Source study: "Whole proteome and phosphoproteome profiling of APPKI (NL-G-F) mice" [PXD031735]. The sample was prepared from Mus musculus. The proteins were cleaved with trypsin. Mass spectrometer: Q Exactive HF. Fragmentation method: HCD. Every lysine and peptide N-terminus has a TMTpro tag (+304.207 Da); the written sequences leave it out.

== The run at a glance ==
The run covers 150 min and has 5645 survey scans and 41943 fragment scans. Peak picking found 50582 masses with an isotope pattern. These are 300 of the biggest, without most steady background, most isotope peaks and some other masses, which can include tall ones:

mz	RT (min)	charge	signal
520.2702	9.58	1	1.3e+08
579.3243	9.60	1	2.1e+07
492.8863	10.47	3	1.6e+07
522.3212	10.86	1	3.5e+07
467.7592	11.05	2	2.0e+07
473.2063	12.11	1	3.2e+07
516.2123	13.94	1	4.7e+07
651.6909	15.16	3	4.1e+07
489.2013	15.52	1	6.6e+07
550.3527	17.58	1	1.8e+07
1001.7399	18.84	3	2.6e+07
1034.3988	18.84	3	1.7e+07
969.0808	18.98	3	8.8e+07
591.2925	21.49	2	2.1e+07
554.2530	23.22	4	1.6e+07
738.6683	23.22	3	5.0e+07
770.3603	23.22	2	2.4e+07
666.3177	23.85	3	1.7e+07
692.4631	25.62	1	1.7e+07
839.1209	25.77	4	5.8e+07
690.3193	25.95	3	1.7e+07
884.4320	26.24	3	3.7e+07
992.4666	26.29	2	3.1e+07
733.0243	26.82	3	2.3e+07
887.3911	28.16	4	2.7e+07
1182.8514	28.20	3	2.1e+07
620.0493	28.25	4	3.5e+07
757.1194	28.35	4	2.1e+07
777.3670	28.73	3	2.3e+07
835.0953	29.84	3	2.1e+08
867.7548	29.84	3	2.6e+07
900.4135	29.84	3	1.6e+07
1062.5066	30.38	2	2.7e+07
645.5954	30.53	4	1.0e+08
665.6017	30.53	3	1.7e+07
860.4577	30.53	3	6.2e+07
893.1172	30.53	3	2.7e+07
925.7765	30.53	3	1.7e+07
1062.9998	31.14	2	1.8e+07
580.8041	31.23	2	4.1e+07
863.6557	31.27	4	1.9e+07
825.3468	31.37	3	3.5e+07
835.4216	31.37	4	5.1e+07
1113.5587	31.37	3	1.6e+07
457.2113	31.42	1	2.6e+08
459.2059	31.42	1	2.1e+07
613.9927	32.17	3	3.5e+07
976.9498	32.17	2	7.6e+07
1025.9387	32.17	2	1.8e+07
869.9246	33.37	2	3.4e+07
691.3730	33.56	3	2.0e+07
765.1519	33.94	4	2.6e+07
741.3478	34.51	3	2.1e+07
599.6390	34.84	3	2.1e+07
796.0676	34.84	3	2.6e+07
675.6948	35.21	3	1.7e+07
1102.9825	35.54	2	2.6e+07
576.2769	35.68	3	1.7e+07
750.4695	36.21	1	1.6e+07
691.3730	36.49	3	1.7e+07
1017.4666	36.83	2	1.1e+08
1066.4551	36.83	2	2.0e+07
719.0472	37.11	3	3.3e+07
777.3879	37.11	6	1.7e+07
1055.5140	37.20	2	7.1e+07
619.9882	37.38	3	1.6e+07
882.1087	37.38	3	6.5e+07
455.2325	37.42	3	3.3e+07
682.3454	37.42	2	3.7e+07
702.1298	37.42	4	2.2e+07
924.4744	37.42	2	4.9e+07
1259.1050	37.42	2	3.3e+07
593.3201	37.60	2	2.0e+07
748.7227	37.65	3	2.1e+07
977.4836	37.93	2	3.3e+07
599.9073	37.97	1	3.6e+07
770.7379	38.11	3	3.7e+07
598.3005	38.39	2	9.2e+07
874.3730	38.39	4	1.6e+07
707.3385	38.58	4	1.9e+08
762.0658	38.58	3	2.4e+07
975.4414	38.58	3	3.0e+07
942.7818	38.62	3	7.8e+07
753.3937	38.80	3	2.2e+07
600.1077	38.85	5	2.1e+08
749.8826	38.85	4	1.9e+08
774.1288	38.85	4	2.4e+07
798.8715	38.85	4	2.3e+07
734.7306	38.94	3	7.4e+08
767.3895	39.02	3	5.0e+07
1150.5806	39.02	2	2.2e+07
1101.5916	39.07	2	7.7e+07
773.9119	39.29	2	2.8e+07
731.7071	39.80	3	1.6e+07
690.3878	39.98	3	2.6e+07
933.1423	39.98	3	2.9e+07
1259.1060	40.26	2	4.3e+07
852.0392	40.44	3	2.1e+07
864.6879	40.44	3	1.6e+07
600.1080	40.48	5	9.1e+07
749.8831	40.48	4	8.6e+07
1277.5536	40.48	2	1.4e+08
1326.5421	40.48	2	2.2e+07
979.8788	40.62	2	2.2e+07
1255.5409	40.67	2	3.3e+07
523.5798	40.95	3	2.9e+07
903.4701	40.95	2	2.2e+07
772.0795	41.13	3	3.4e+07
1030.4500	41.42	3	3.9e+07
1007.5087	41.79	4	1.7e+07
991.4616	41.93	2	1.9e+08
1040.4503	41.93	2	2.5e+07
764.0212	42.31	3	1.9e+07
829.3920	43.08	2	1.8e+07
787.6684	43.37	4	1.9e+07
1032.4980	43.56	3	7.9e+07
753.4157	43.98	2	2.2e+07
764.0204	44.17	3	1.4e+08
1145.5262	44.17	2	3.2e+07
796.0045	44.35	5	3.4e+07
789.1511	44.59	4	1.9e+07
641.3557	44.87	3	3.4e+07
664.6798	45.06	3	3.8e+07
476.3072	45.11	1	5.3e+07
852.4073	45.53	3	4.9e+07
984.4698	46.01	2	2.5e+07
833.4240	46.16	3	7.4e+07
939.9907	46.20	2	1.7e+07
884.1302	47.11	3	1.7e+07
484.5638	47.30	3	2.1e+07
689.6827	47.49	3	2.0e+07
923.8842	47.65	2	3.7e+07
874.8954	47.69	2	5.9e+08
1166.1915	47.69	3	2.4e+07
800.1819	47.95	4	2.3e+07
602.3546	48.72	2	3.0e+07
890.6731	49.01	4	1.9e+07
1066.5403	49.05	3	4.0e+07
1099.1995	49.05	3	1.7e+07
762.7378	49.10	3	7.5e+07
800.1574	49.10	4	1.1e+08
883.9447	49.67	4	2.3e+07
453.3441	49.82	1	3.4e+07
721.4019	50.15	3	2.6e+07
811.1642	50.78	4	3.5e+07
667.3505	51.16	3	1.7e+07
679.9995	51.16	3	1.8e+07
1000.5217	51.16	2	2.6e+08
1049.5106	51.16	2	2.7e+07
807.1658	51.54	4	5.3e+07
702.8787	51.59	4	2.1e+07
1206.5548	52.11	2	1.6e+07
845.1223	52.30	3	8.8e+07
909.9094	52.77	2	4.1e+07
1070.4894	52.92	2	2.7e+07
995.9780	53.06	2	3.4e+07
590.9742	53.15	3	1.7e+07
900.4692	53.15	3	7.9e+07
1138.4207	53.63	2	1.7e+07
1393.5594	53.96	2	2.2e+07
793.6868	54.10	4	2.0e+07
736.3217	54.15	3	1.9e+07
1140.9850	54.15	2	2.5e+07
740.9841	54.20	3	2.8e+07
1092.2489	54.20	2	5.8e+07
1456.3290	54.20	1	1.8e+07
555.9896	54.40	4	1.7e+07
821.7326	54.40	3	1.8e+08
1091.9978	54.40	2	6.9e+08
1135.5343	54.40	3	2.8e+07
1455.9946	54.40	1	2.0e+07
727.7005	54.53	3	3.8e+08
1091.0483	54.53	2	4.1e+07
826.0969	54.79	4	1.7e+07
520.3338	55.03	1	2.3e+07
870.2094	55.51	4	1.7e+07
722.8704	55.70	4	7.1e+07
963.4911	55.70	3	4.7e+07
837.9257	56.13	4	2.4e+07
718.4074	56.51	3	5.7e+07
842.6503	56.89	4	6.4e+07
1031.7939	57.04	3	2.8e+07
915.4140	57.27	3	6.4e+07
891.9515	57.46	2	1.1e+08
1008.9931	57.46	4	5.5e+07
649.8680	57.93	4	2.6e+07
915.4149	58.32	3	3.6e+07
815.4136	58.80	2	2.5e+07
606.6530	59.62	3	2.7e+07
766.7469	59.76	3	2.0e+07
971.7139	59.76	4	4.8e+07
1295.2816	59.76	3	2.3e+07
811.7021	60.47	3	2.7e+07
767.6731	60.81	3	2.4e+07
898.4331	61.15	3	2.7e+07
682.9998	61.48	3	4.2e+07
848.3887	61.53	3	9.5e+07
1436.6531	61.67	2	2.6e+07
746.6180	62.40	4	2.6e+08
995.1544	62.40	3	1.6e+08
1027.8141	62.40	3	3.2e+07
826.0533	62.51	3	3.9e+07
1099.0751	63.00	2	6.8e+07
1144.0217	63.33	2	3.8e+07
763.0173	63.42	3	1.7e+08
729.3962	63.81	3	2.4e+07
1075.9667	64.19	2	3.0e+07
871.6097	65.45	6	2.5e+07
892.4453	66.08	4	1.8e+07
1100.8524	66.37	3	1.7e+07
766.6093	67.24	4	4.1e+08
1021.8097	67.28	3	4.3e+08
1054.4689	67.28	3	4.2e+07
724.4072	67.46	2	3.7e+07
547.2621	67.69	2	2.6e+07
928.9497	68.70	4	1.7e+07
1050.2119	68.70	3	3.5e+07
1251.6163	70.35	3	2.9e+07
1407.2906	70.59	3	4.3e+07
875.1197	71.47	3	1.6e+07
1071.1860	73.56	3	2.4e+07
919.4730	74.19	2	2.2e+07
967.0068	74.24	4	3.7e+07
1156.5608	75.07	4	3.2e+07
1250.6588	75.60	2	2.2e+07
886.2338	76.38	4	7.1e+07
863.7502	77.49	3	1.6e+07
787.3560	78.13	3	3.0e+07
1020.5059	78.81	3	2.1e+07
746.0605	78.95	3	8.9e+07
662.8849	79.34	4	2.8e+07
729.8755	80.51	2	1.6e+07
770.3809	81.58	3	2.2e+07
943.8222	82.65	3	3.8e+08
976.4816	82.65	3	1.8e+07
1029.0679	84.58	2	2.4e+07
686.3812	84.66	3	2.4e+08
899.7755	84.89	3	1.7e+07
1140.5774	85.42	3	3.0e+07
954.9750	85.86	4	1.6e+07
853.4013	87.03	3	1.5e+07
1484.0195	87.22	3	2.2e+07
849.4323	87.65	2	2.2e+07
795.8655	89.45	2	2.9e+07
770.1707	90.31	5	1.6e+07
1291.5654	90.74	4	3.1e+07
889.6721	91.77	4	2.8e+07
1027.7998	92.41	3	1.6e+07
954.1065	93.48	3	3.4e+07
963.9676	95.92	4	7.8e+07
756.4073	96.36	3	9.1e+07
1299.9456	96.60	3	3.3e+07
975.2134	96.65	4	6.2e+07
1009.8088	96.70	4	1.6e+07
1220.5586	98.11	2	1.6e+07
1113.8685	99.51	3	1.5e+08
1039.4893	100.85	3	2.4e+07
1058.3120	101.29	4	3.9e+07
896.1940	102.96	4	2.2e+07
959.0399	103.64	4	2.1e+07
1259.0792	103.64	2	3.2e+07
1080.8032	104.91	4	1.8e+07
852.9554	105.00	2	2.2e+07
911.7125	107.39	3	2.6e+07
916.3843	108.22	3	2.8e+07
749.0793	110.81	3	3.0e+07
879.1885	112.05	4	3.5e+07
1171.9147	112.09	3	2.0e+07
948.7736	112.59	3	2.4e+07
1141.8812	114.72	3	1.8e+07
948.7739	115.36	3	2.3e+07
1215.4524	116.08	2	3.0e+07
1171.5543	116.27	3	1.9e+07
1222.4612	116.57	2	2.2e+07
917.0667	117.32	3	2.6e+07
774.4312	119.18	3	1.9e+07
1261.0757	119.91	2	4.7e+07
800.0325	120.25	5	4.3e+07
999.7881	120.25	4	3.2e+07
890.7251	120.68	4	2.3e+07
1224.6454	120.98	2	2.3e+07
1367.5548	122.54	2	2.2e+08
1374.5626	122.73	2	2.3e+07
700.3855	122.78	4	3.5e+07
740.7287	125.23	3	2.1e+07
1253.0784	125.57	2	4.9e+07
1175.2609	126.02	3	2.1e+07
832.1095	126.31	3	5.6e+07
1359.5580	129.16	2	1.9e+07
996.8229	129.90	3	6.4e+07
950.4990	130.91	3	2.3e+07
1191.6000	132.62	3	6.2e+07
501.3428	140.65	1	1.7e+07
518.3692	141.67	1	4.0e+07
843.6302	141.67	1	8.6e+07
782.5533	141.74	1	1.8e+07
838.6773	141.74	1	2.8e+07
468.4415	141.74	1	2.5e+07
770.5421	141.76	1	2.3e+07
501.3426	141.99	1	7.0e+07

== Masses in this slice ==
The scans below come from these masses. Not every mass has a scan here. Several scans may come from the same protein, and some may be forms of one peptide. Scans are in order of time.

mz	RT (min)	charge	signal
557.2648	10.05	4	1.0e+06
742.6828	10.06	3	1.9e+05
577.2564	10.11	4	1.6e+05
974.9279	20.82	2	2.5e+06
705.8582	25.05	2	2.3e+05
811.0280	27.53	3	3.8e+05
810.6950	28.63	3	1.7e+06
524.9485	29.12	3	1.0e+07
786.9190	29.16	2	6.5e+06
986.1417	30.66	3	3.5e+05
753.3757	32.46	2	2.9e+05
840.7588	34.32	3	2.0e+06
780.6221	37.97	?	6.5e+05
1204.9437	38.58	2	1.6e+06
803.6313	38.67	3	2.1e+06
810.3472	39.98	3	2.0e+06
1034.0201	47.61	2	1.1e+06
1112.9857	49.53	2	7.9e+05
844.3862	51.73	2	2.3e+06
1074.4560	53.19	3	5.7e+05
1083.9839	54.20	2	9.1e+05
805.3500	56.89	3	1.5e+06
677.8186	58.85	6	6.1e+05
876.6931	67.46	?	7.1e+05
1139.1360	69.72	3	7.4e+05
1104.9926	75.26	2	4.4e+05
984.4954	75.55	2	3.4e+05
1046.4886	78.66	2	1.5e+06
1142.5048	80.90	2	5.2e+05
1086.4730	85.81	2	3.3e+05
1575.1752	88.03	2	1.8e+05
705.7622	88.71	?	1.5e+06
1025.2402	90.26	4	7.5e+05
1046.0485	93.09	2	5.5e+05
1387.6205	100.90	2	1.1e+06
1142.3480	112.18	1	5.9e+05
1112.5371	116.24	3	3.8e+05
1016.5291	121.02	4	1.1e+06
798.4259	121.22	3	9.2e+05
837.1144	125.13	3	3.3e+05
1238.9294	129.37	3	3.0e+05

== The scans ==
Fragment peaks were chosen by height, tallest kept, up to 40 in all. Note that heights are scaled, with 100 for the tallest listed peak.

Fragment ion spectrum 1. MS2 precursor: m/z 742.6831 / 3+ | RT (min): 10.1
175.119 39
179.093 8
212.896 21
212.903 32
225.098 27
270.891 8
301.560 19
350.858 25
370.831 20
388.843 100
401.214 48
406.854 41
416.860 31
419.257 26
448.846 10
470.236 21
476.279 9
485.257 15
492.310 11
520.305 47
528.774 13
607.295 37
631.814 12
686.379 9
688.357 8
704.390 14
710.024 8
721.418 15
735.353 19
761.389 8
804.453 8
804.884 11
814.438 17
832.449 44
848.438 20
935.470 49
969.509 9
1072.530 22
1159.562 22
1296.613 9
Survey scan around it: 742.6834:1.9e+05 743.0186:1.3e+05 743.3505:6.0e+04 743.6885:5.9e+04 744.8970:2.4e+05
First choice: NTPSQHSHSIQHS[+79.9663]PER (prob. 0.99)
Fragment annotation:
ion	m/z
y1	175.12
internal-HS	225.10
y3	401.21
b1	419.26
y4-H3PO4	470.24
b6++	485.26
a2	492.31
b2	520.31
b7++	528.77
y5-H3PO4	607.30
b9-H2O++	631.81
b4-H2O	686.38
b10-H2O++	688.36
b4	704.39
precursor-H3PO4+++	710.02
y6-H3PO4	735.35
b11++	761.39
a5	804.45
y14-H3PO4++	804.88
b5-H2O	814.44
b5	832.45
y7-H3PO4	848.44
y8-H3PO4	935.47
b6	969.51
y9-H3PO4	1072.53
y10-H3PO4	1159.56
y11-H3PO4	1296.61

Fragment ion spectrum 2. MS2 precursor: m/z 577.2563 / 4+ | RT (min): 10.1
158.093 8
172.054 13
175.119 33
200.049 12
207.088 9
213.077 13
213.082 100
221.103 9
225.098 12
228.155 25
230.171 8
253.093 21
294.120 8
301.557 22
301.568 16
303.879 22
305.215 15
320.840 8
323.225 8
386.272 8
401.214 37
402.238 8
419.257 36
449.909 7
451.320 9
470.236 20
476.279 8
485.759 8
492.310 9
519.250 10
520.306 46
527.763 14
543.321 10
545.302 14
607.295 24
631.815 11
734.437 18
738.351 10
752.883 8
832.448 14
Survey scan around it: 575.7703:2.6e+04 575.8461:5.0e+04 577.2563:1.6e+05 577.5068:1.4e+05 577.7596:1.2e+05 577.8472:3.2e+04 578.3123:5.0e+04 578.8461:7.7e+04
First choice: NTPSQHSHS[+79.9663]IQHS[+79.9663]PER (prob. 0.50); alternatively NTPSQHS[+79.9663]HSIQHS[+79.9663]PER (prob. 0.45)
Fragment annotation, assuming the first:
ion	m/z
y1-NH3	158.09
y1	175.12
tag ion	305.22
y3	401.21
b1	419.26
y4-H3PO4	470.24
a2	492.31
b2	520.31
y5-H3PO4	607.30
b9-H3PO4++	631.82
b5	832.45

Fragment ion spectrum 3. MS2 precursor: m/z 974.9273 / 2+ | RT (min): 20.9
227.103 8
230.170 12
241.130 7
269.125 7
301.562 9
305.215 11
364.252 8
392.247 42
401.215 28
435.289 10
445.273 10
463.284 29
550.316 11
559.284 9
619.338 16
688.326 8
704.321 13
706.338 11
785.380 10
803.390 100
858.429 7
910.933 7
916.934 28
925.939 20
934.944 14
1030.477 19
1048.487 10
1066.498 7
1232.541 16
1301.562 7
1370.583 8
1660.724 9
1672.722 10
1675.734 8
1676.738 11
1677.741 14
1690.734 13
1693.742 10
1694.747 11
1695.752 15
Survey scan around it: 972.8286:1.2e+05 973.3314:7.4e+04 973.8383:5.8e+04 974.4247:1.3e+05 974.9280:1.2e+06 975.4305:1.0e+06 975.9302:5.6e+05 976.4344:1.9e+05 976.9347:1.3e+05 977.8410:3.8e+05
First choice: SASS[+79.9663]GAEGDVSSEREP (prob. 0.90)
Fragment annotation:
ion	m/z
y2-H2O	227.10
tag ion	305.22
a1	364.25
b1	392.25
y3	401.22
a2	435.29
b2-H2O	445.27
b2	463.28
b3	550.32
b4-H3PO4	619.34
y6	704.32
y7-H2O	785.38
y7	803.39
precursor-H3PO4++	925.94
b9-H3PO4	1048.49
y12	1232.54
y13-H3PO4	1301.56

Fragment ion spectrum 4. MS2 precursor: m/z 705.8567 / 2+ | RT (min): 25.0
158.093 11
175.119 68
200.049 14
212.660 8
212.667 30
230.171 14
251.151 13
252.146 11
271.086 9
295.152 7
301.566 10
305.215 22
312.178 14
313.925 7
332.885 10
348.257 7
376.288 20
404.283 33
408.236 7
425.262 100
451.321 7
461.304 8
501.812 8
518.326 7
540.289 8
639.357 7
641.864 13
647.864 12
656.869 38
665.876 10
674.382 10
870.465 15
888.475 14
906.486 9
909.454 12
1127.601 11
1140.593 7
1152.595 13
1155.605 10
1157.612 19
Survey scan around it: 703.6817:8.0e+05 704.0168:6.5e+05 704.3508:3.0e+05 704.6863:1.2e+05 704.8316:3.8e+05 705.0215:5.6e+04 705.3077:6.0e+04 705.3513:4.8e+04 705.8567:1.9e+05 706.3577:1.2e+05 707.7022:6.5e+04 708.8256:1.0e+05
First choice: VGGSS[+79.9663]VDLHR (prob. 0.55); alternatively VGGS[+79.9663]SVDLHR (prob. 0.45)
Fragment annotation, assuming the first:
ion	m/z
y1-NH3	158.09
y1	175.12
internal-LH	251.15
y2-NH3	295.15
tag ion	305.22
y2	312.18
a1	376.29
b1	404.28
y3-NH3	408.24
y3	425.26
b2	461.30
b3	518.33
y4	540.29
y5	639.36
precursor-H3PO4++	656.87
b5-H3PO4	674.38
b7-H3PO4	888.48
y9-H3PO4	909.45

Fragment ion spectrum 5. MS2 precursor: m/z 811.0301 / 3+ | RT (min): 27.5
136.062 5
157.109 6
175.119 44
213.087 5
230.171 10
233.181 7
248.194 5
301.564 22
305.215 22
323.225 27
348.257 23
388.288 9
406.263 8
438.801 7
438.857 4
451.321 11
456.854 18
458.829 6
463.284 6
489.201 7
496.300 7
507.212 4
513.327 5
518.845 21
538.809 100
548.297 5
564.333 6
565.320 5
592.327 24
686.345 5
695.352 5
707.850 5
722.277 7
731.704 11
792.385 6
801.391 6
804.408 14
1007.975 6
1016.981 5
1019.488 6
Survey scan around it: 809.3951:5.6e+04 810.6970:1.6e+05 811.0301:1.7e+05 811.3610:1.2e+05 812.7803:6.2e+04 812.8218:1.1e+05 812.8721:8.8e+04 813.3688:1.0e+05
First choice: TGEPDEEEGTFRS[+79.9663]S[+79.9663]IRR with an M+1 precursor (prob. 0.45); alternatively TGEPDEEEGT[+79.9663]FRSS[+79.9663]IRR with an M+1 precursor (prob. 0.20); alternatively TGEPDEEEGT[+79.9663]FRS[+79.9663]SIRR with an M+1 precursor (prob. 0.10)
Fragment annotation, assuming the first:
ion	m/z
y1-H2O	157.11
y1	175.12
tag ion	305.22
b1	406.26
b2	463.28
y4-H3PO4	513.33
a3	564.33
b3	592.33
b5	804.41

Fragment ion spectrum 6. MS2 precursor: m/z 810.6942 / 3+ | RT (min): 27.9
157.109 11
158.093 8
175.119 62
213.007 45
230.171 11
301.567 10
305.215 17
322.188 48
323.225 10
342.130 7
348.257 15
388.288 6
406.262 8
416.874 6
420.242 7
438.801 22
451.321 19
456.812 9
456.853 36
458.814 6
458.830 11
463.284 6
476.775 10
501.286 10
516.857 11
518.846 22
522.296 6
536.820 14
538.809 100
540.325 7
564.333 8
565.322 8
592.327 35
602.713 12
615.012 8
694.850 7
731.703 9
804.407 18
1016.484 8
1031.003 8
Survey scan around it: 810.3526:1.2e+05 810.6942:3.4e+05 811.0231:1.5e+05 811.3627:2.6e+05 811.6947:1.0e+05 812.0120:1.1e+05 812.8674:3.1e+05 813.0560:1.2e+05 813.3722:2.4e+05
First choice: TGEPDEEEGTFRS[+79.9663]S[+79.9663]IRR (prob. 0.45); alternatively TGEPDEEEGT[+79.9663]FRSS[+79.9663]IRR (prob. 0.20); alternatively TGEPDEEEGT[+79.9663]FRS[+79.9663]SIRR (prob. 0.20)
Fragment annotation, assuming the first:
ion	m/z
y1-H2O	157.11
y1-NH3	158.09
y1	175.12
tag ion	305.22
internal-EPD	342.13
b1	406.26
b2	463.28
a3	564.33
b3	592.33
b5	804.41

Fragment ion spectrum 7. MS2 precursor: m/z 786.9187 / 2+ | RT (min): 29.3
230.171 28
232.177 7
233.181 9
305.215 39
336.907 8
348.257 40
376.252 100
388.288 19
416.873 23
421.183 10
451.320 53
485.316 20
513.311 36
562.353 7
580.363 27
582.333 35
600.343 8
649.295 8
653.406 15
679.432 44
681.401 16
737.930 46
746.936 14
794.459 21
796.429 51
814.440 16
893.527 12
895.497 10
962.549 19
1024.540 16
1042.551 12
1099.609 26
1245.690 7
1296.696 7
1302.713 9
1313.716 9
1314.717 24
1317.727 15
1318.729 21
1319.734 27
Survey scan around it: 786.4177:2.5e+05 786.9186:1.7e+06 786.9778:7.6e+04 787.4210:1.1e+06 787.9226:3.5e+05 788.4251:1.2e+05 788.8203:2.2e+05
First choice: AHS[+79.9663]VDVEK (prob. 0.99)
Fragment annotation:
ion	m/z
tag ion	305.22
a1	348.26
b1	376.25
y1	451.32
a2	485.32
b2	513.31
y2-H2O	562.35
y2	580.36
b3-H3PO4	582.33
y3	679.43
b4-H3PO4	681.40
precursor-H3PO4++	737.93
y4	794.46
b5-H3PO4	796.43
y5	893.53
b6-H3PO4	895.50
y6-H3PO4	962.55
b7-H3PO4	1024.54
y7-H3PO4	1099.61

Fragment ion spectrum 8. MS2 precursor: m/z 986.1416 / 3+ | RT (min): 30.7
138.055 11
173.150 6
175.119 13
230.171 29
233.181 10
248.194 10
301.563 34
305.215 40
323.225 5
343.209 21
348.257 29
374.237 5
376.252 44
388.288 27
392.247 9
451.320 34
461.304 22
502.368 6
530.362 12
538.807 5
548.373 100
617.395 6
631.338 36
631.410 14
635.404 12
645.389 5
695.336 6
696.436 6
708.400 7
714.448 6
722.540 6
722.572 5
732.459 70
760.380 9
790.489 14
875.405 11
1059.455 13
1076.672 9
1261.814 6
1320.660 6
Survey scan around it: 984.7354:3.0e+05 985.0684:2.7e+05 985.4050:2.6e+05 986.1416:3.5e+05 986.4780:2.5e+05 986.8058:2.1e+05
First choice: AM[+15.9949]GDEDS[+79.9663]DESGGGSPKPSPK (prob. 0.45); alternatively AM[+15.9949]GDEDSDESGGGS[+79.9663]PKPSPK (prob. 0.35); alternatively AM[+15.9949]GDEDSDES[+79.9663]GGGSPKPSPK (prob. 0.10)
Fragment annotation, assuming the first:
ion	m/z
tag ion	305.22
a1	348.26
b1	376.25
y1	451.32
y2-H2O	530.36
y2	548.37
y3-H2O	617.40
b4-CH4SO	631.34
y6++	631.41
y3	635.40
b4	695.34
y4-H2O	714.45
y4	732.46
b5-CH4SO	760.38
b6-CH4SO	875.41
y6	1261.81

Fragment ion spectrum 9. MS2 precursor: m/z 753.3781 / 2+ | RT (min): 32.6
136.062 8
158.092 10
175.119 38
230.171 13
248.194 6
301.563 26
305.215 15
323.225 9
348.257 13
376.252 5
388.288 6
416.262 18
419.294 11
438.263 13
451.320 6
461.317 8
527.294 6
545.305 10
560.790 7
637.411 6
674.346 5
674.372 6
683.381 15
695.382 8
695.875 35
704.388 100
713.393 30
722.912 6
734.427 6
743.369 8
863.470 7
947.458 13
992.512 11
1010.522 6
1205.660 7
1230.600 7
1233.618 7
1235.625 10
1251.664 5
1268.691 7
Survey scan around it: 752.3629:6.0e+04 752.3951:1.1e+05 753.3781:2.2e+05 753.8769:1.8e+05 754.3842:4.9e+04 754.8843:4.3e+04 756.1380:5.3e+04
First choice: RGFS[+79.9663]EEQLR (prob. 0.99)
Fragment annotation:
ion	m/z
y1-NH3	158.09
y1	175.12
tag ion	305.22
y3	416.26
b1	461.32
y4-H2O	527.29
y4	545.31
b7-H3PO4++	560.79
a3	637.41
y5	674.35
precursor-H3PO4++	704.39
b4-H3PO4	734.43
y6-H3PO4	743.37
b5-H3PO4	863.47
y8-H3PO4	947.46
b6-H3PO4	992.51

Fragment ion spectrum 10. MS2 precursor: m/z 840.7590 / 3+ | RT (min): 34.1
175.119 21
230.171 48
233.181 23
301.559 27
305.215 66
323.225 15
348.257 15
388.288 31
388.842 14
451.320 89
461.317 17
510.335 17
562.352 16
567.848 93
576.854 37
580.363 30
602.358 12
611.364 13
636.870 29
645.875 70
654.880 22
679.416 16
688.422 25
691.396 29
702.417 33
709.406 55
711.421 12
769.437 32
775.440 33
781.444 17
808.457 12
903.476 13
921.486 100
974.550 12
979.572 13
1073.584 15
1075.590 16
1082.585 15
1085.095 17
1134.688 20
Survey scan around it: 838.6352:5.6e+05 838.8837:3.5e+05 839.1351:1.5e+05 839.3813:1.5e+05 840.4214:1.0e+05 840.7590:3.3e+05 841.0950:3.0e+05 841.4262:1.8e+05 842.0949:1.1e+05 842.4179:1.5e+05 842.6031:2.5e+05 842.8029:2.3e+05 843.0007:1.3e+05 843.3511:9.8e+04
First choice: RKGS[+79.9663]DSS[+79.9663]IPDEEK (prob. 0.85); alternatively RKGSDS[+79.9663]S[+79.9663]IPDEEK (prob. 0.05); alternatively RKGS[+79.9663]DS[+79.9663]SIPDEEK (prob. 0.05)
Fragment annotation, assuming the first:
ion	m/z
tag ion	305.22
y1	451.32
b1	461.32
b4-H3PO4++	510.34
y2-H2O	562.35
b5-H3PO4++	567.85
y2	580.36
b6-H3PO4++	611.36
y3-H2O	691.40
y3	709.41
y5-H2O	903.48
y5	921.49
b5-H3PO4	1134.69

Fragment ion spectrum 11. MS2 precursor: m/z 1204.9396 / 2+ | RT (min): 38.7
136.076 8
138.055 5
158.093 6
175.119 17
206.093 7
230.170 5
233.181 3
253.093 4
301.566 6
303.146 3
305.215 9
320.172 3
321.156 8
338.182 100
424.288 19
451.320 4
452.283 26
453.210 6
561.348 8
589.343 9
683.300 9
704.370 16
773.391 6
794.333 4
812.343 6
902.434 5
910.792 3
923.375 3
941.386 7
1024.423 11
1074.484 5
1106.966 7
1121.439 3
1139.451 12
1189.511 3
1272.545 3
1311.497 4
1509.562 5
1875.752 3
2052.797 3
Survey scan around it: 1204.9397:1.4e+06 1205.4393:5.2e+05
First choice: FHDS[+79.9663]EGDDT[+79.9663]EETEDYR (prob. 0.99)
Fragment annotation:
ion	m/z
imm Y	136.08
y1-NH3	158.09
y1	175.12
internal-HD	253.09
tag ion	305.22
y2-H2O	320.17
y2-NH3	321.16
y2	338.18
a1	424.29
b1	452.28
y3	453.21
a2	561.35
b2	589.34
y5	683.30
b3	704.37
b4-H3PO4	773.39
y6-H2O	794.33
y6	812.34
b5-H3PO4	902.43
y7-H2O	923.38
y7	941.39
y8-H3PO4	1024.42
b7-H3PO4	1074.48
y9-H3PO4	1139.45
b8-H3PO4	1189.51
y11-H3PO4	1311.50

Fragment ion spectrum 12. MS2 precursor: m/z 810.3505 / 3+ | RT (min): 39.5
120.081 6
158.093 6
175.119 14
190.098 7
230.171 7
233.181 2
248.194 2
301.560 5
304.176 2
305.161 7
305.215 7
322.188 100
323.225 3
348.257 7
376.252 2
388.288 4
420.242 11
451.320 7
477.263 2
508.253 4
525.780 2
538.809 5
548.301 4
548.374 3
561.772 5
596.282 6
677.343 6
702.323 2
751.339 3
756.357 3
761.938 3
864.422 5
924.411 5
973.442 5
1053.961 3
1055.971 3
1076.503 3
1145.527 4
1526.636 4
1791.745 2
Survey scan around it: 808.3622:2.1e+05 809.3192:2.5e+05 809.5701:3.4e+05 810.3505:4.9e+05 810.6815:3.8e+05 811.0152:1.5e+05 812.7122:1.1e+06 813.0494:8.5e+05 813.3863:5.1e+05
First choice: DGAESSRDS[+79.9663]M[+15.9949]EINEADFR (prob. 0.85); alternatively DGAES[+79.9663]SRDSM[+15.9949]EINEADFR (prob. 0.05); alternatively DGAESS[+79.9663]RDSM[+15.9949]EINEADFR (prob. 0.05)
Fragment annotation, assuming the first:
ion	m/z
imm F	120.08
y1-NH3	158.09
y1	175.12
y2-H2O	304.18
y2-NH3	305.16
tag ion	305.22
y2	322.19
b1	420.24
b2	477.26
y4	508.25
b3	548.30
b8++	561.77
b9-H3PO4++	596.28
b4	677.34
y6	751.34
y7	864.42
y9-CH4SO	1076.50

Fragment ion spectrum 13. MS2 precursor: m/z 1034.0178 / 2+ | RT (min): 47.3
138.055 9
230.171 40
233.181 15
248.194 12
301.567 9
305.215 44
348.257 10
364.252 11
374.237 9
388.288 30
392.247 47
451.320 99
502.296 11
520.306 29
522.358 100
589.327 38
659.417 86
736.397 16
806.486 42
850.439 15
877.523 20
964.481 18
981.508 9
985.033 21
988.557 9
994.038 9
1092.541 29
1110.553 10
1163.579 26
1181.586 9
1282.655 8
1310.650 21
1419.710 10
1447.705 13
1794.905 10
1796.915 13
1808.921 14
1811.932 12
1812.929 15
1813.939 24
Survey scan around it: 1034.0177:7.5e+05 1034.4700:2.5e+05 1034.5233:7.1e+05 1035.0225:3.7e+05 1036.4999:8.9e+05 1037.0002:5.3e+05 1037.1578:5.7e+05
First choice: SQS[+79.9663]FNNQAFHAK (prob. 0.99)
Fragment annotation:
ion	m/z
tag ion	305.22
a1	364.25
b1	392.25
y1	451.32
b2-H2O	502.30
b2	520.31
y2	522.36
b3-H3PO4	589.33
y3	659.42
b4-H3PO4	736.40
y4	806.49
b5-H3PO4	850.44
y5	877.52
b6-H3PO4	964.48
precursor-H3PO4++	985.03
y6-NH3	988.56
b7-H3PO4	1092.54
b8-H3PO4	1163.58
b9-H3PO4	1310.65
b10-H3PO4	1447.71

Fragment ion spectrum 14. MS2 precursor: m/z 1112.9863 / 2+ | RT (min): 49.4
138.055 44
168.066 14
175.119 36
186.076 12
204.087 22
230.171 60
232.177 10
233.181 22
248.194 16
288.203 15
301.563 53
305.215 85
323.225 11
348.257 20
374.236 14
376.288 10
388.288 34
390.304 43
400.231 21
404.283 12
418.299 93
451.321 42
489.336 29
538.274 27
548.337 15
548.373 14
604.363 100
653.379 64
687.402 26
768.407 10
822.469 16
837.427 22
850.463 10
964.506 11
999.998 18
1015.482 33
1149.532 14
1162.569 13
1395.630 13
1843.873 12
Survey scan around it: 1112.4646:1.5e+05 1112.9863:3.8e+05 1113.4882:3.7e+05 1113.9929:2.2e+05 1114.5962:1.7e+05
First choice: LADM[+15.9949]YGGM[+15.9949]DS[+79.9663]DKDS (prob. 0.80); alternatively LADM[+15.9949]Y[+79.9663]GGM[+15.9949]DSDKDS (prob. 0.05)
Fragment annotation, assuming the first:
ion	m/z
tag ion	305.22
a1	390.30
b1	418.30
b2	489.34
b3	604.36
y3	653.38
b4-CH4SO	687.40
y4	768.41
y5-H3PO4	837.43
b5-CH4SO	850.46
b7-CH4SO	964.51

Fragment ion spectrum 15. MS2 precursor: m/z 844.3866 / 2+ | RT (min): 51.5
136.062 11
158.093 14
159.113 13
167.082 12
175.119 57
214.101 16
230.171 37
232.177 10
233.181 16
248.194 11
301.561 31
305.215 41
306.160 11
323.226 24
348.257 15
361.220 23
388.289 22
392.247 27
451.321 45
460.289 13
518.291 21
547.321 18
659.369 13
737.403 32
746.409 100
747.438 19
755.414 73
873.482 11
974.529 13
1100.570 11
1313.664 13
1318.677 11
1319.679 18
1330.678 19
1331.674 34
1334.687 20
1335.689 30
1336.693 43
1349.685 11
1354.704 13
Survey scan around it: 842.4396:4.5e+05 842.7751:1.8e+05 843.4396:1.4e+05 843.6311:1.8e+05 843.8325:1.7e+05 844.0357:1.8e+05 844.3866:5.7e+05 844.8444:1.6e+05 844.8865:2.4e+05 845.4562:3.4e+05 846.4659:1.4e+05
First choice: SGS[+79.9663]TGS[+79.9663]SLSVSVR (prob. 0.85); alternatively SGS[+79.9663]T[+79.9663]GSSLSVSVR (prob. 0.05)
Fragment annotation, assuming the first:
ion	m/z
y1-NH3	158.09
y1	175.12
tag ion	305.22
y3	361.22
b1	392.25
y4	460.29
b3-H3PO4	518.29
y5	547.32
y7	747.44
y9-H3PO4	873.48
y10-H3PO4	974.53

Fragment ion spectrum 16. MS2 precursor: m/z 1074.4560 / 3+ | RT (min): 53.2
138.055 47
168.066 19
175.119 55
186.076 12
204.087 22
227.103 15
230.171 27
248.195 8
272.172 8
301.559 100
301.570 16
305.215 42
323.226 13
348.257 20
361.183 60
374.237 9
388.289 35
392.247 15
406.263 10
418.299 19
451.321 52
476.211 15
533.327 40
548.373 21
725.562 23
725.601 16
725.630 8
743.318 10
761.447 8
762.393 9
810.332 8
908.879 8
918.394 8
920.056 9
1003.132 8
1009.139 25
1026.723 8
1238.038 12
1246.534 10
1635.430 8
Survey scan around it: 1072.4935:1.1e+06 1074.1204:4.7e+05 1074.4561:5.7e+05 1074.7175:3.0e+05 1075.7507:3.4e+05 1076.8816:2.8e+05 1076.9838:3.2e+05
First choice: none found

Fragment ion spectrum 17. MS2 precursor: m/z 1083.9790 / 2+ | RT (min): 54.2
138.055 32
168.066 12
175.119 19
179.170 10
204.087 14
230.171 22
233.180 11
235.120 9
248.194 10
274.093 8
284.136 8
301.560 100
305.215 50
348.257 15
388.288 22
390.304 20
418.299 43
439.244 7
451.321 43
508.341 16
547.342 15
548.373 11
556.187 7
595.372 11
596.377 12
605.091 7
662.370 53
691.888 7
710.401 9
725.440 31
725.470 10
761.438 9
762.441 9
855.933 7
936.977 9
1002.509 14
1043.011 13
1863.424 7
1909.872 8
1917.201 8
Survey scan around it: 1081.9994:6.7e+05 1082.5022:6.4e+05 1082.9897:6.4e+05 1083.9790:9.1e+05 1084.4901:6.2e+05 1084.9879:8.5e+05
First choice: IEERY[+79.9663]RPS[+79.9663]M[+15.9949]EGYR with an M+1 precursor (prob. 0.35); alternatively IEERYRPS[+79.9663]M[+15.9949]EGY[+79.9663]R with an M+1 precursor (prob. 0.15); alternatively IEERY[+79.9663]RPSM[+15.9949]EGY[+79.9663]R with an M+1 precursor (prob. 0.05)
Fragment annotation, assuming the first:
ion	m/z
y1	175.12
tag ion	305.22
a1	390.30
b1	418.30
b2	547.34

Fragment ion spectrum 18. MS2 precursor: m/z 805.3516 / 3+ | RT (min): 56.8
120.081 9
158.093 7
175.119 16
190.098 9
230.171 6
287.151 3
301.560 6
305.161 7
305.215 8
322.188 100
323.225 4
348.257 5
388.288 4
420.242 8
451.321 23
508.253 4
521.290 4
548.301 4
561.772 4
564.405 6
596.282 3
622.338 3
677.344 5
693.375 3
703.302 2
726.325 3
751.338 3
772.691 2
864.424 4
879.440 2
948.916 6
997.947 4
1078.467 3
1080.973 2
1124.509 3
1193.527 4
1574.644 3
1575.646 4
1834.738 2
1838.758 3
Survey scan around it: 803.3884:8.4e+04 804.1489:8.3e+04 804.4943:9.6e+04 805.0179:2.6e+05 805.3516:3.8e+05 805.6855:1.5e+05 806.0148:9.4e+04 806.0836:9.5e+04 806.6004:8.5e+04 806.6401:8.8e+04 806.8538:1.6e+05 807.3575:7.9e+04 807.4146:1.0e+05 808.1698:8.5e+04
First choice: DGAESSRDS[+79.9663]MEINEADFR with an M+1 precursor (prob. 0.95)
Fragment annotation:
ion	m/z
imm F	120.08
y1-NH3	158.09
y1	175.12
y2-NH3	305.16
tag ion	305.22
y2	322.19
b1	420.24
y4	508.25
b3	548.30
b8++	561.77
b9-H3PO4++	596.28
b4	677.34
b11-H3PO4++	726.33
y6	751.34
y7	864.42
y9	1124.51
y10-H3PO4	1193.53

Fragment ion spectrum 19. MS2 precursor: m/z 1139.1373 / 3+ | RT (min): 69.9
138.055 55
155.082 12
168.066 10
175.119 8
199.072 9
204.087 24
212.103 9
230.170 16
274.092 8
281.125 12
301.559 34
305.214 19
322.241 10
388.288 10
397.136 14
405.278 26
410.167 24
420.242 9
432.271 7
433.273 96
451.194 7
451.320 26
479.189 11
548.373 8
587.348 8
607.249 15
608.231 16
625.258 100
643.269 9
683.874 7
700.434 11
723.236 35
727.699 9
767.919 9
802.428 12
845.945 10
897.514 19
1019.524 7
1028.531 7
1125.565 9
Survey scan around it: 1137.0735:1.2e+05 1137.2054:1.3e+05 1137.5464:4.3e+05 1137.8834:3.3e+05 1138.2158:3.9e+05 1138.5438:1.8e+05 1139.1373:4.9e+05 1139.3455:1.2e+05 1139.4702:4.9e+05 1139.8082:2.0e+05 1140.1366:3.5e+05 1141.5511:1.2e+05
First choice: none found

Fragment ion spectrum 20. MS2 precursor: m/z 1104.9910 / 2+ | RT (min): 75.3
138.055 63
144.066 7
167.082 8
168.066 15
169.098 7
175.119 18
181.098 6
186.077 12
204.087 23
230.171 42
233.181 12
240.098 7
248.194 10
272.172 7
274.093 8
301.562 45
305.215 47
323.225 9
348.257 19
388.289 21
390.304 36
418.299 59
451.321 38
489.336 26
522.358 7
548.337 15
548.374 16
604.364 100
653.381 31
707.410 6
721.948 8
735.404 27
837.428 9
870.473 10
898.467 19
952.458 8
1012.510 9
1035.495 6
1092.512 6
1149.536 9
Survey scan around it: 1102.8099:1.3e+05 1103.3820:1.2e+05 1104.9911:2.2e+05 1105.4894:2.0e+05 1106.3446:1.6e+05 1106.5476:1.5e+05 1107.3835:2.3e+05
First choice: LADMYGGM[+15.9949]DS[+79.9663]DKDS (prob. 0.99)
Fragment annotation:
ion	m/z
tag ion	305.22
a1	390.30
b1	418.30
b2	489.34
b3	604.36
y3	653.38
a4	707.41
b4	735.40
y5-H3PO4	837.43
a5	870.47
b5	898.47
y6-H3PO4	952.46
b7	1012.51

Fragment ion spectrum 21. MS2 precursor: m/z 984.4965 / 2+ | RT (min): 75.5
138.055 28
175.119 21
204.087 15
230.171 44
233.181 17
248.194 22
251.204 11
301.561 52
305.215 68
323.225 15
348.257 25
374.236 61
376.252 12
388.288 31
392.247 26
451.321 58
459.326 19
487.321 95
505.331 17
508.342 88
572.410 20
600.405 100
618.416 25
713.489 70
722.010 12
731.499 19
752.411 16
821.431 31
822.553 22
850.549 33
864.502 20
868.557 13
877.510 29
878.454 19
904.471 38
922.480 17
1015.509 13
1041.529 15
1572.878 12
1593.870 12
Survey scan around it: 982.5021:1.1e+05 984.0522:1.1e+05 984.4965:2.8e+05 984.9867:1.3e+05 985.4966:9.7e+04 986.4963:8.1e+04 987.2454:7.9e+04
First choice: SIIIHT[+79.9663]S[+79.9663]EDGK (prob. 0.85); alternatively S[+79.9663]IIIHTS[+79.9663]EDGK (prob. 0.15)
Fragment annotation, assuming the first:
ion	m/z
tag ion	305.22
b1	392.25
y1	451.32
b2-H2O	487.32
b2	505.33
y2	508.34
b3-H2O	600.41
b3	618.42
b4-H2O	713.49
b4	731.50
y4	752.41
y5-H3PO4	821.43
b5-H2O	850.55
b5	868.56

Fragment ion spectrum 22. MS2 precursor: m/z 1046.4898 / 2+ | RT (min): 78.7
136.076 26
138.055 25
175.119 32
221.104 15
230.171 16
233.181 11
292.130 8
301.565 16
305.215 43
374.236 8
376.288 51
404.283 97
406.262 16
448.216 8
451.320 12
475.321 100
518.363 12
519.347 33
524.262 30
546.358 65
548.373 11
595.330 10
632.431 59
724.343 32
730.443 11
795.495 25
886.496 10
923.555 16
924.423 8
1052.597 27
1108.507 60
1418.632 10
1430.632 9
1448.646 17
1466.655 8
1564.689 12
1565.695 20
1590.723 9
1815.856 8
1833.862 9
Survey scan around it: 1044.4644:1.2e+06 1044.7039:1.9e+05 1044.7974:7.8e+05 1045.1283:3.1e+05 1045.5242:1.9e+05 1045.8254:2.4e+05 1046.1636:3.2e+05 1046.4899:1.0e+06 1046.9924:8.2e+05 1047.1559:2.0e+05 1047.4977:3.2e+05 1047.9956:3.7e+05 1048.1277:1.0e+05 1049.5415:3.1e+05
First choice: VAAPSSS[+79.9663]PSAEAEYWR (prob. 0.80); alternatively VAAPSS[+79.9663]SPSAEAEYWR (prob. 0.15)
Fragment annotation, assuming the first:
ion	m/z
imm Y	136.08
y1	175.12
tag ion	305.22
a1	376.29
b1	404.28
b2	475.32
a3	518.36
y3	524.26
b3	546.36
y5	724.34
b5	730.44
b7-H3PO4	886.50
y7	924.42
y9	1108.51
y13-H3PO4	1448.65
y15-H3PO4	1590.72

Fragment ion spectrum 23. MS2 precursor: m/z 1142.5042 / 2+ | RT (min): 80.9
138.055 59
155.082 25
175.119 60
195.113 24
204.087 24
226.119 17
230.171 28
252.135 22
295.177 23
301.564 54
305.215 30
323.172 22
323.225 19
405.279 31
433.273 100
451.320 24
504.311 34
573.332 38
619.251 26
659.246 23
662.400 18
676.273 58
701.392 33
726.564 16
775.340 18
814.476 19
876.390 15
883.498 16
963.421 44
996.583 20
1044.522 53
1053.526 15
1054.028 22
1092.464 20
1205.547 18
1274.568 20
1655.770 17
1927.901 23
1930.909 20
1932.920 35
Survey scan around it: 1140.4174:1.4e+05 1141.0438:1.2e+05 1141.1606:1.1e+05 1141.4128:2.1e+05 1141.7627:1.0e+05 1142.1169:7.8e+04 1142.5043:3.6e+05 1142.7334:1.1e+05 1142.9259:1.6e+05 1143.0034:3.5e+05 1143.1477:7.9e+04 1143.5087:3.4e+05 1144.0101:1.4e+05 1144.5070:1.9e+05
First choice: not identified

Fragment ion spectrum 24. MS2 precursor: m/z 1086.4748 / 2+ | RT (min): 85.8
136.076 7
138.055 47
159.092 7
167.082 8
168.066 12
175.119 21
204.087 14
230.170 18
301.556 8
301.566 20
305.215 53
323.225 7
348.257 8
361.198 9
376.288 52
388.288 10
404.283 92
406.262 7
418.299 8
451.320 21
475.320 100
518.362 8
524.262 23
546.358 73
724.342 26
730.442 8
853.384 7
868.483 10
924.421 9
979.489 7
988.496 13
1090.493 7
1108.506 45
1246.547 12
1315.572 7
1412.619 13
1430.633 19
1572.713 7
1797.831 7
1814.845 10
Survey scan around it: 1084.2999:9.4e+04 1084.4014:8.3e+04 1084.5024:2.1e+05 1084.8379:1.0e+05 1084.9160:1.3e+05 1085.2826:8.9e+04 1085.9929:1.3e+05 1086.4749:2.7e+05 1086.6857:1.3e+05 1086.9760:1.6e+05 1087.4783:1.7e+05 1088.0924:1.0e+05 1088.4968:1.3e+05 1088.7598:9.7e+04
First choice: VAAPSS[+79.9663]S[+79.9663]PSAEAEYWR (prob. 0.90); alternatively VAAPS[+79.9663]SS[+79.9663]PSAEAEYWR (prob. 0.05)
Fragment annotation, assuming the first:
ion	m/z
imm Y	136.08
imm W	159.09
y1	175.12
tag ion	305.22
y2	361.20
a1	376.29
b1	404.28
b2	475.32
a3	518.36
y3	524.26
b3	546.36
y5	724.34
b5	730.44
y6	853.38
y7	924.42
y9-H2O	1090.49
y9	1108.51

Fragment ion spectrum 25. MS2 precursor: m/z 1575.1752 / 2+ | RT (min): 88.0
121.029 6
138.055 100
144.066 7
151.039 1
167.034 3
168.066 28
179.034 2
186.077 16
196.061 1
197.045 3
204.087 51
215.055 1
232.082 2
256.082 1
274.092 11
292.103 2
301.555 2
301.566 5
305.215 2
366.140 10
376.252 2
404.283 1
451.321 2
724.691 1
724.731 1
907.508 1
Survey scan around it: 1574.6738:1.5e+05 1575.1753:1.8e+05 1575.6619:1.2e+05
First choice: unknown

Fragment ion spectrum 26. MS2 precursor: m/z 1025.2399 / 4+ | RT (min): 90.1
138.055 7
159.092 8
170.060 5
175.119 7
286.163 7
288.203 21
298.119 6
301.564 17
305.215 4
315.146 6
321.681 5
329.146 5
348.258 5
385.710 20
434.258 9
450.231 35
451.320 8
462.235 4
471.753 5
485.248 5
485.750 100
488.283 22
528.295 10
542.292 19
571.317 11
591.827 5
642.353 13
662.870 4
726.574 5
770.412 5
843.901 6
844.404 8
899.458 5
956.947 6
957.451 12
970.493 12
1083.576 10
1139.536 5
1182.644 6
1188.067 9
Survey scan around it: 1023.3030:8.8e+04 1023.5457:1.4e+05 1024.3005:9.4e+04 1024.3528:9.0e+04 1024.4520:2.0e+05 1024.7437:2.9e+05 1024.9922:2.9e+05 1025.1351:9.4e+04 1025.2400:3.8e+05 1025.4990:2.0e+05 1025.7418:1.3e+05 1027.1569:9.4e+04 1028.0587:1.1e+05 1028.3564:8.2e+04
First choice: EHAQEAIVWQQPPPTS[+79.9663]PEPLEDEDRQTDAELR with an M+2 precursor (prob. 0.80); alternatively EHAQEAIVWQQPPPT[+79.9663]SPEPLEDEDRQTDAELR with an M+2 precursor (prob. 0.10)
Fragment annotation, assuming the first:
ion	m/z
imm W	159.09
y1	175.12
b2++	286.16
y2	288.20
tag ion	305.22
internal-WQ	315.15
b3++	321.68
internal-AQE	329.15
b4++	385.71
b1	434.26
b5++	450.23
b6++	485.75
y4	488.28
b7++	542.29
b2	571.32
b8++	591.83
b3	642.35
b4	770.41
y14++	843.90
y14++ 13C	844.40
b5	899.46
y16++	956.95
y16++ 13C	957.45
b6	970.49
b7	1083.58
b8	1182.64

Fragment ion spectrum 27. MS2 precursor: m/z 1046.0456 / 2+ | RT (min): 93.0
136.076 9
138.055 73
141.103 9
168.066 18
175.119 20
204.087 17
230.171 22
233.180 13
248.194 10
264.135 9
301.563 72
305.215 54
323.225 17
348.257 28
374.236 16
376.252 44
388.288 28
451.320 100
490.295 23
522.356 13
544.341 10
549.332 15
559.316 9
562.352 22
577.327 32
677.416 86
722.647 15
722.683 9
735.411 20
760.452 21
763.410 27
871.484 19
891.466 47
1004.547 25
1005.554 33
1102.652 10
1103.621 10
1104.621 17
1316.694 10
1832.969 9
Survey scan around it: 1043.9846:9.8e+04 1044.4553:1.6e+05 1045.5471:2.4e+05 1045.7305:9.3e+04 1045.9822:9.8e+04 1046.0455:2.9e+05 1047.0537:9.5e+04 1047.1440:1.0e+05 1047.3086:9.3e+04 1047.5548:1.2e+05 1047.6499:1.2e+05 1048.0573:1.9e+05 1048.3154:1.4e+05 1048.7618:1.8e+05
First choice: ANSWQLVET[+79.9663]PEK with an M+1 precursor (prob. 0.99)
Fragment annotation:
ion	m/z
tag ion	305.22
a1	348.26
b1	376.25
y1	451.32
b2	490.30
a3	549.33
b3-H2O	559.32
y2-H2O	562.35
b3	577.33
y3	677.42
a4	735.41
y4-H3PO4	760.45
b4	763.41
b5	891.47
b6	1004.55
b6 13C	1005.55
b7	1103.62
b7 13C	1104.62

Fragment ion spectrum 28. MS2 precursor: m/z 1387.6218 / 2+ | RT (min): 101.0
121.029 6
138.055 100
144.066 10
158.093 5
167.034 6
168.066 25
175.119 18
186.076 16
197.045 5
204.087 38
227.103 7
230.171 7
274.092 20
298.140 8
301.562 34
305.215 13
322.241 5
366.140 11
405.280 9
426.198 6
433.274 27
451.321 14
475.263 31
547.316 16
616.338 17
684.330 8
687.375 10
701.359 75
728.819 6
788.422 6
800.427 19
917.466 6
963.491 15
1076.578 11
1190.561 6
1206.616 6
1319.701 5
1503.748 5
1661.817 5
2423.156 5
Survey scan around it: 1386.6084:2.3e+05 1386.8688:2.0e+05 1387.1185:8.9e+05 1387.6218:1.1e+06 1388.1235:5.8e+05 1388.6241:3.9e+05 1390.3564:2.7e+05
First choice: QNS[+79.9663]ATESADS[+79.9663]IEIYVPEAQTR with an M+1 precursor (prob. 0.85); alternatively QNSAT[+79.9663]ESADS[+79.9663]IEIYVPEAQTR with an M+1 precursor (prob. 0.05)
Fragment annotation, assuming the first:
ion	m/z
y1-NH3	158.09
y1	175.12
internal-PE	227.10
internal-PEA	298.14
tag ion	305.22
a1	405.28
internal-PEAQ	426.20
b1	433.27
y4	475.26
b2	547.32
b3-H3PO4	616.34
y6-NH3	684.33
b4-H3PO4	687.38
y6	701.36
b5-H3PO4	788.42
y7	800.43
b6-H3PO4	917.47
y8	963.49
y9	1076.58
b9-H3PO4	1190.56

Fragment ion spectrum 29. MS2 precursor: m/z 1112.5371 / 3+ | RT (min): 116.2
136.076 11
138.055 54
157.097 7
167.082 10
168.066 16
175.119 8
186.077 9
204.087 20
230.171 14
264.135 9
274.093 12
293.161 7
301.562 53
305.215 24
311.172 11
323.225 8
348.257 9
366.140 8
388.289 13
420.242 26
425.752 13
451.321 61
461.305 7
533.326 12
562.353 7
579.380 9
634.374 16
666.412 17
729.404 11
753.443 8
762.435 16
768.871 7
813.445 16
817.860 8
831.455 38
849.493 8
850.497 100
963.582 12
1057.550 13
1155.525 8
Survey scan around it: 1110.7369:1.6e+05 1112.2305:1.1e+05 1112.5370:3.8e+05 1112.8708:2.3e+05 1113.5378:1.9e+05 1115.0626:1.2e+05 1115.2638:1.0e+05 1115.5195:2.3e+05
First choice: DLTQS[+79.9663]PEM[+15.9949]S[+79.9663]PTTIQVTYLPSSQK (prob. 0.60); alternatively DLTQS[+79.9663]PEM[+15.9949]SPTTIQVT[+79.9663]YLPSSQK (prob. 0.15); alternatively DLTQS[+79.9663]PEM[+15.9949]SPTTIQVTY[+79.9663]LPSSQK (prob. 0.10); alternatively DLTQS[+79.9663]PEM[+15.9949]SPT[+79.9663]TIQVTYLPSSQK (prob. 0.05)
Fragment annotation, assuming the first:
ion	m/z
imm Y	136.08
tag ion	305.22
b1	420.24
y5++	425.75
y1	451.32
b2	533.33
y2-NH3	562.35
y2	579.38
b3	634.37
y3	666.41
y4	753.44
b4	762.44
b5-H3PO4	831.46
y5	850.50
y6	963.58
b7-H3PO4	1057.55
b7	1155.53

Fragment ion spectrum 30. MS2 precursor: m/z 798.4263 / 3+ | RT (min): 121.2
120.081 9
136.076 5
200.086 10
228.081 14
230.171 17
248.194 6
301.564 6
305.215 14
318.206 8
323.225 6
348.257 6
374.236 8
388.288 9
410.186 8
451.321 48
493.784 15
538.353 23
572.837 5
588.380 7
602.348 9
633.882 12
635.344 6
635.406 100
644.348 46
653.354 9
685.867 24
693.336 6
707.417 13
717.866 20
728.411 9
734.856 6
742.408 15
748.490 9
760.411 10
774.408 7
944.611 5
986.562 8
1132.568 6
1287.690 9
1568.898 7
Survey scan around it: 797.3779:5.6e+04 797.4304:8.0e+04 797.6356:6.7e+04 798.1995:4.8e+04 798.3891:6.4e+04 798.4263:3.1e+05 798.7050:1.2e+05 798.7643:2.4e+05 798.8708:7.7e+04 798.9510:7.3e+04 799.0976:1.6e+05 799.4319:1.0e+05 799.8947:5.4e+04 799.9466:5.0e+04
First choice: S[+79.9663]LDRLDSVDM[+15.9949]LLPSK (prob. 0.99)
Fragment annotation:
ion	m/z
tag ion	305.22
y3++	318.21
y1	451.32
b6-H3PO4++	493.78
y2	538.35
b3-H3PO4	602.35
y3	635.41
b9-H3PO4++	644.35
b9++	693.34
b10-H3PO4++	717.87
y4	748.49
b11-H3PO4++	774.41
y6-CH4SO	944.61
b6-H3PO4	986.56
b9-H3PO4	1287.69

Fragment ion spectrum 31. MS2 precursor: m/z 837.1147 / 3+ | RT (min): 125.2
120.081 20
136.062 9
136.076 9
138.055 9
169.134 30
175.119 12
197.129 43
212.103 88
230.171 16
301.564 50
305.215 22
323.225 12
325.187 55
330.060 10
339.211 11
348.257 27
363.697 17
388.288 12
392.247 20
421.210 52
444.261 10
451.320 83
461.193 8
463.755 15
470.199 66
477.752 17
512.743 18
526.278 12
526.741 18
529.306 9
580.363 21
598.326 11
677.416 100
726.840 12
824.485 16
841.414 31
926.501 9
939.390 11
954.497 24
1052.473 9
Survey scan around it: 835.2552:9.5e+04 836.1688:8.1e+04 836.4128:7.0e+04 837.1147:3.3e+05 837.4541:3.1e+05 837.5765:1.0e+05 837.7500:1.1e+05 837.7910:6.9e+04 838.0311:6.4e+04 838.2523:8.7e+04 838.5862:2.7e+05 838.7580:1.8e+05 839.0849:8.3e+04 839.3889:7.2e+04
First choice: SHS[+79.9663]QDIPVIPNLFPEK (prob. 0.99)
Fragment annotation:
ion	m/z
imm F	120.08
internal-PV-CO	169.13
internal-PV	197.13
internal-PN	212.10
tag ion	305.22
internal-IPN	325.19
y3++	339.21
b4-H3PO4++	363.70
b1	392.25
b5-H3PO4++	421.21
y1	451.32
b5-H2O++	461.19
b5++	470.20
b6-H3PO4++	477.75
b7-H3PO4++	526.28
b6++	526.74
b2	529.31
y2	580.36
b3-H3PO4	598.33
y3	677.42
y4	824.49
b5-H3PO4	841.41
b5	939.39
b6-H3PO4	954.50
b6	1052.47

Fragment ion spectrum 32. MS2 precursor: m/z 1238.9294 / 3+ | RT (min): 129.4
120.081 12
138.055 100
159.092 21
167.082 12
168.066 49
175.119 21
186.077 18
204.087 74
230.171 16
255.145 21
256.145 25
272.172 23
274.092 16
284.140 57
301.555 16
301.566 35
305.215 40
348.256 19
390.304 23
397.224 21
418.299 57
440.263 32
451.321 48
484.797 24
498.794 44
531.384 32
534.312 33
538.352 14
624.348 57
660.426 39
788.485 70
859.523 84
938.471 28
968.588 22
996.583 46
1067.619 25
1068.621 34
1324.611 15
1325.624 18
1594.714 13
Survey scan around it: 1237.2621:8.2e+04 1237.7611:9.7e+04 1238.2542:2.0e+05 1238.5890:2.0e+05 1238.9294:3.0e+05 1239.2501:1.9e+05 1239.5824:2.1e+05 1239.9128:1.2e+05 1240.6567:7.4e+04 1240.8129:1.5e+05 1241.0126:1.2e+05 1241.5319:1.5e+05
First choice: LLEQAHAPWLWDAWGPDSPSDSSAS[+79.9663]PSPAPR with an M+2 precursor (prob. 0.60); alternatively LLEQAHAPWLWDAWGPDSPSDS[+79.9663]SASPSPAPR with an M+2 precursor (prob. 0.15); alternatively LLEQAHAPWLWDAWGPDSPSDSS[+79.9663]ASPSPAPR with an M+2 precursor (prob. 0.15)
Fragment annotation, assuming the first:
ion	m/z
imm W	159.09
y1	175.12
y2-NH3	255.15
internal-PW-CO	256.15
y2	272.17
internal-PW	284.14
tag ion	305.22
a1	390.30
internal-PWL	397.22
b1	418.30
y4	440.26
b6++	498.79
b2	531.38
b7++	534.31
y6	624.35
b3	660.43
b4	788.49
b5	859.52
y10-H3PO4	938.47
a6	968.59
b6	996.58
b7	1067.62
b7 13C	1068.62
y14-H3PO4	1324.61
y14-H3PO4 13C	1325.62

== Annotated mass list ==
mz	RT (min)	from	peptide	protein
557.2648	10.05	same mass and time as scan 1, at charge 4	NTPSQHSHSIQHS[+79.9663]PER	Bclaf1
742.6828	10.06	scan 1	NTPSQHSHSIQHS[+79.9663]PER	Bclaf1
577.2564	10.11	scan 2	NTPSQHSHS[+79.9663]IQHS[+79.9663]PER (site uncertain)	Bclaf1
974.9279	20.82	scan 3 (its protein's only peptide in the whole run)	SASS[+79.9663]GAEGDVSSEREP	Dtd1 (rests on one peptide)
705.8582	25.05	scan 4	VGGSS[+79.9663]VDLHR (site uncertain)	Ctnnd1
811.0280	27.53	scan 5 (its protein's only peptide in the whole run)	TGEPDEEEGTFRS[+79.9663]S[+79.9663]IRR with an M+1 precursor (only a guess)	Fxyd1, if the peptide is right (rests on one peptide)
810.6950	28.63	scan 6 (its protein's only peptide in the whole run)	TGEPDEEEGTFRS[+79.9663]S[+79.9663]IRR (site uncertain)	Fxyd1 (rests on one peptide)
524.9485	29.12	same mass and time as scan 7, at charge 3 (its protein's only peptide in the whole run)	AHS[+79.9663]VDVEK	Ccsap (rests on one peptide)
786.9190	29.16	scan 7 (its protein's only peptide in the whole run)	AHS[+79.9663]VDVEK	Ccsap (rests on one peptide)
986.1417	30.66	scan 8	AM[+15.9949]GDEDS[+79.9663]DESGGGSPKPSPK (site uncertain)	Dlgap4
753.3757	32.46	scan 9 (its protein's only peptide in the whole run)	RGFS[+79.9663]EEQLR	Tagln3 (rests on one peptide)
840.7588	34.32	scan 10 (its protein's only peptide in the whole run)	RKGS[+79.9663]DSS[+79.9663]IPDEEK (site uncertain)	Jmjd1c (rests on one peptide)
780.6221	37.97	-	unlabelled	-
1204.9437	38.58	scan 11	FHDS[+79.9663]EGDDT[+79.9663]EETEDYR	Bclaf1
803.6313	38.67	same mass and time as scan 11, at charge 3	FHDS[+79.9663]EGDDT[+79.9663]EETEDYR	Bclaf1
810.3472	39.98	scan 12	DGAESSRDS[+79.9663]M[+15.9949]EINEADFR (site uncertain)	Arfgef3
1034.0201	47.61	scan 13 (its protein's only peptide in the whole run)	SQS[+79.9663]FNNQAFHAK	Ppp4r4 (rests on one peptide)
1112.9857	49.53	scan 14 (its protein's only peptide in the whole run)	LADM[+15.9949]YGGM[+15.9949]DS[+79.9663]DKDS (site uncertain)	Cdh6 (rests on one peptide)
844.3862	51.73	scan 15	SGS[+79.9663]TGS[+79.9663]SLSVSVR (site uncertain)	Arfgef3
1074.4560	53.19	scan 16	unlabelled	-
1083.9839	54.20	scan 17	IEERY[+79.9663]RPS[+79.9663]M[+15.9949]EGYR with an M+1 precursor (only a guess)	Ctnnd1, if the peptide is right
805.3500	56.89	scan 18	DGAESSRDS[+79.9663]MEINEADFR with an M+1 precursor	Arfgef3
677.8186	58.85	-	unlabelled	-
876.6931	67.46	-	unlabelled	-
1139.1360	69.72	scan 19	unlabelled	-
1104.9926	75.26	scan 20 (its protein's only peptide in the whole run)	LADMYGGM[+15.9949]DS[+79.9663]DKDS	Cdh6 (rests on one peptide)
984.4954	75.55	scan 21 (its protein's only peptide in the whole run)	SIIIHT[+79.9663]S[+79.9663]EDGK (site uncertain)	Cnr1 (rests on one peptide)
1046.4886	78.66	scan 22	VAAPSSS[+79.9663]PSAEAEYWR (site uncertain)	Arfgef3
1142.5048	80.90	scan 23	unlabelled	-
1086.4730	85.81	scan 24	VAAPSS[+79.9663]S[+79.9663]PSAEAEYWR (site uncertain)	Arfgef3
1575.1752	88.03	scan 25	unlabelled	-
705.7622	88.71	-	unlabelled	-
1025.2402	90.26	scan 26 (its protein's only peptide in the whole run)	EHAQEAIVWQQPPPTS[+79.9663]PEPLEDEDRQTDAELR with an M+2 precursor (site uncertain)	Ppp1r16a (rests on one peptide)
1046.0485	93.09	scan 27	ANSWQLVET[+79.9663]PEK with an M+1 precursor	Dlgap4
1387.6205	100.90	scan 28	QNS[+79.9663]ATESADS[+79.9663]IEIYVPEAQTR with an M+1 precursor (site uncertain)	Dlgap4
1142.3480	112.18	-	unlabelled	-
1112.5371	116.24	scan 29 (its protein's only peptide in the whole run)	DLTQS[+79.9663]PEM[+15.9949]S[+79.9663]PTTIQVTYLPSSQK (site uncertain)	Protein C1orf43 homolog (Q8R092) (rests on one peptide)
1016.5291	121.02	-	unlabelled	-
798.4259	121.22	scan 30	S[+79.9663]LDRLDSVDM[+15.9949]LLPSK	Dlgap4
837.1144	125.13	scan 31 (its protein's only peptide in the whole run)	SHS[+79.9663]QDIPVIPNLFPEK	Slc5a6 (rests on one peptide)
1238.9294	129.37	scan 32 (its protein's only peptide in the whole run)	LLEQAHAPWLWDAWGPDSPSDSSAS[+79.9663]PSPAPR with an M+2 precursor (site uncertain)	Ccsap (rests on one peptide)

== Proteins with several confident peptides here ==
- Scans 1, 2 and 11: 2 peptides of Bcl-2-associated transcription factor 1 (Bclaf1, Q8K019). These scans cover residues 255-270 and 392-407 of its 919 residues.
- Scans 7 and 32: 2 peptides of Centriole, cilia and spindle-associated protein (Ccsap, Q8QZT2). These scans cover residues 39-69 and 220-227 of its 252 residues.
- Scans 8, 27, 28 and 30: 4 peptides of Disks large-associated protein 4 (Dlgap4, B1AZP2). These scans cover residues 371-390, 415-429, 907-918 and 971-991 of its 992 residues.
- Scans 12, 15, 18, 22 and 24: 3 peptides of Brefeldin A-inhibited guanine nucleotide-exchange protein 3 (Arfgef3, Q3UGY8). These scans cover residues 463-480, 1640-1655 and 2088-2100 of its 2170 residues.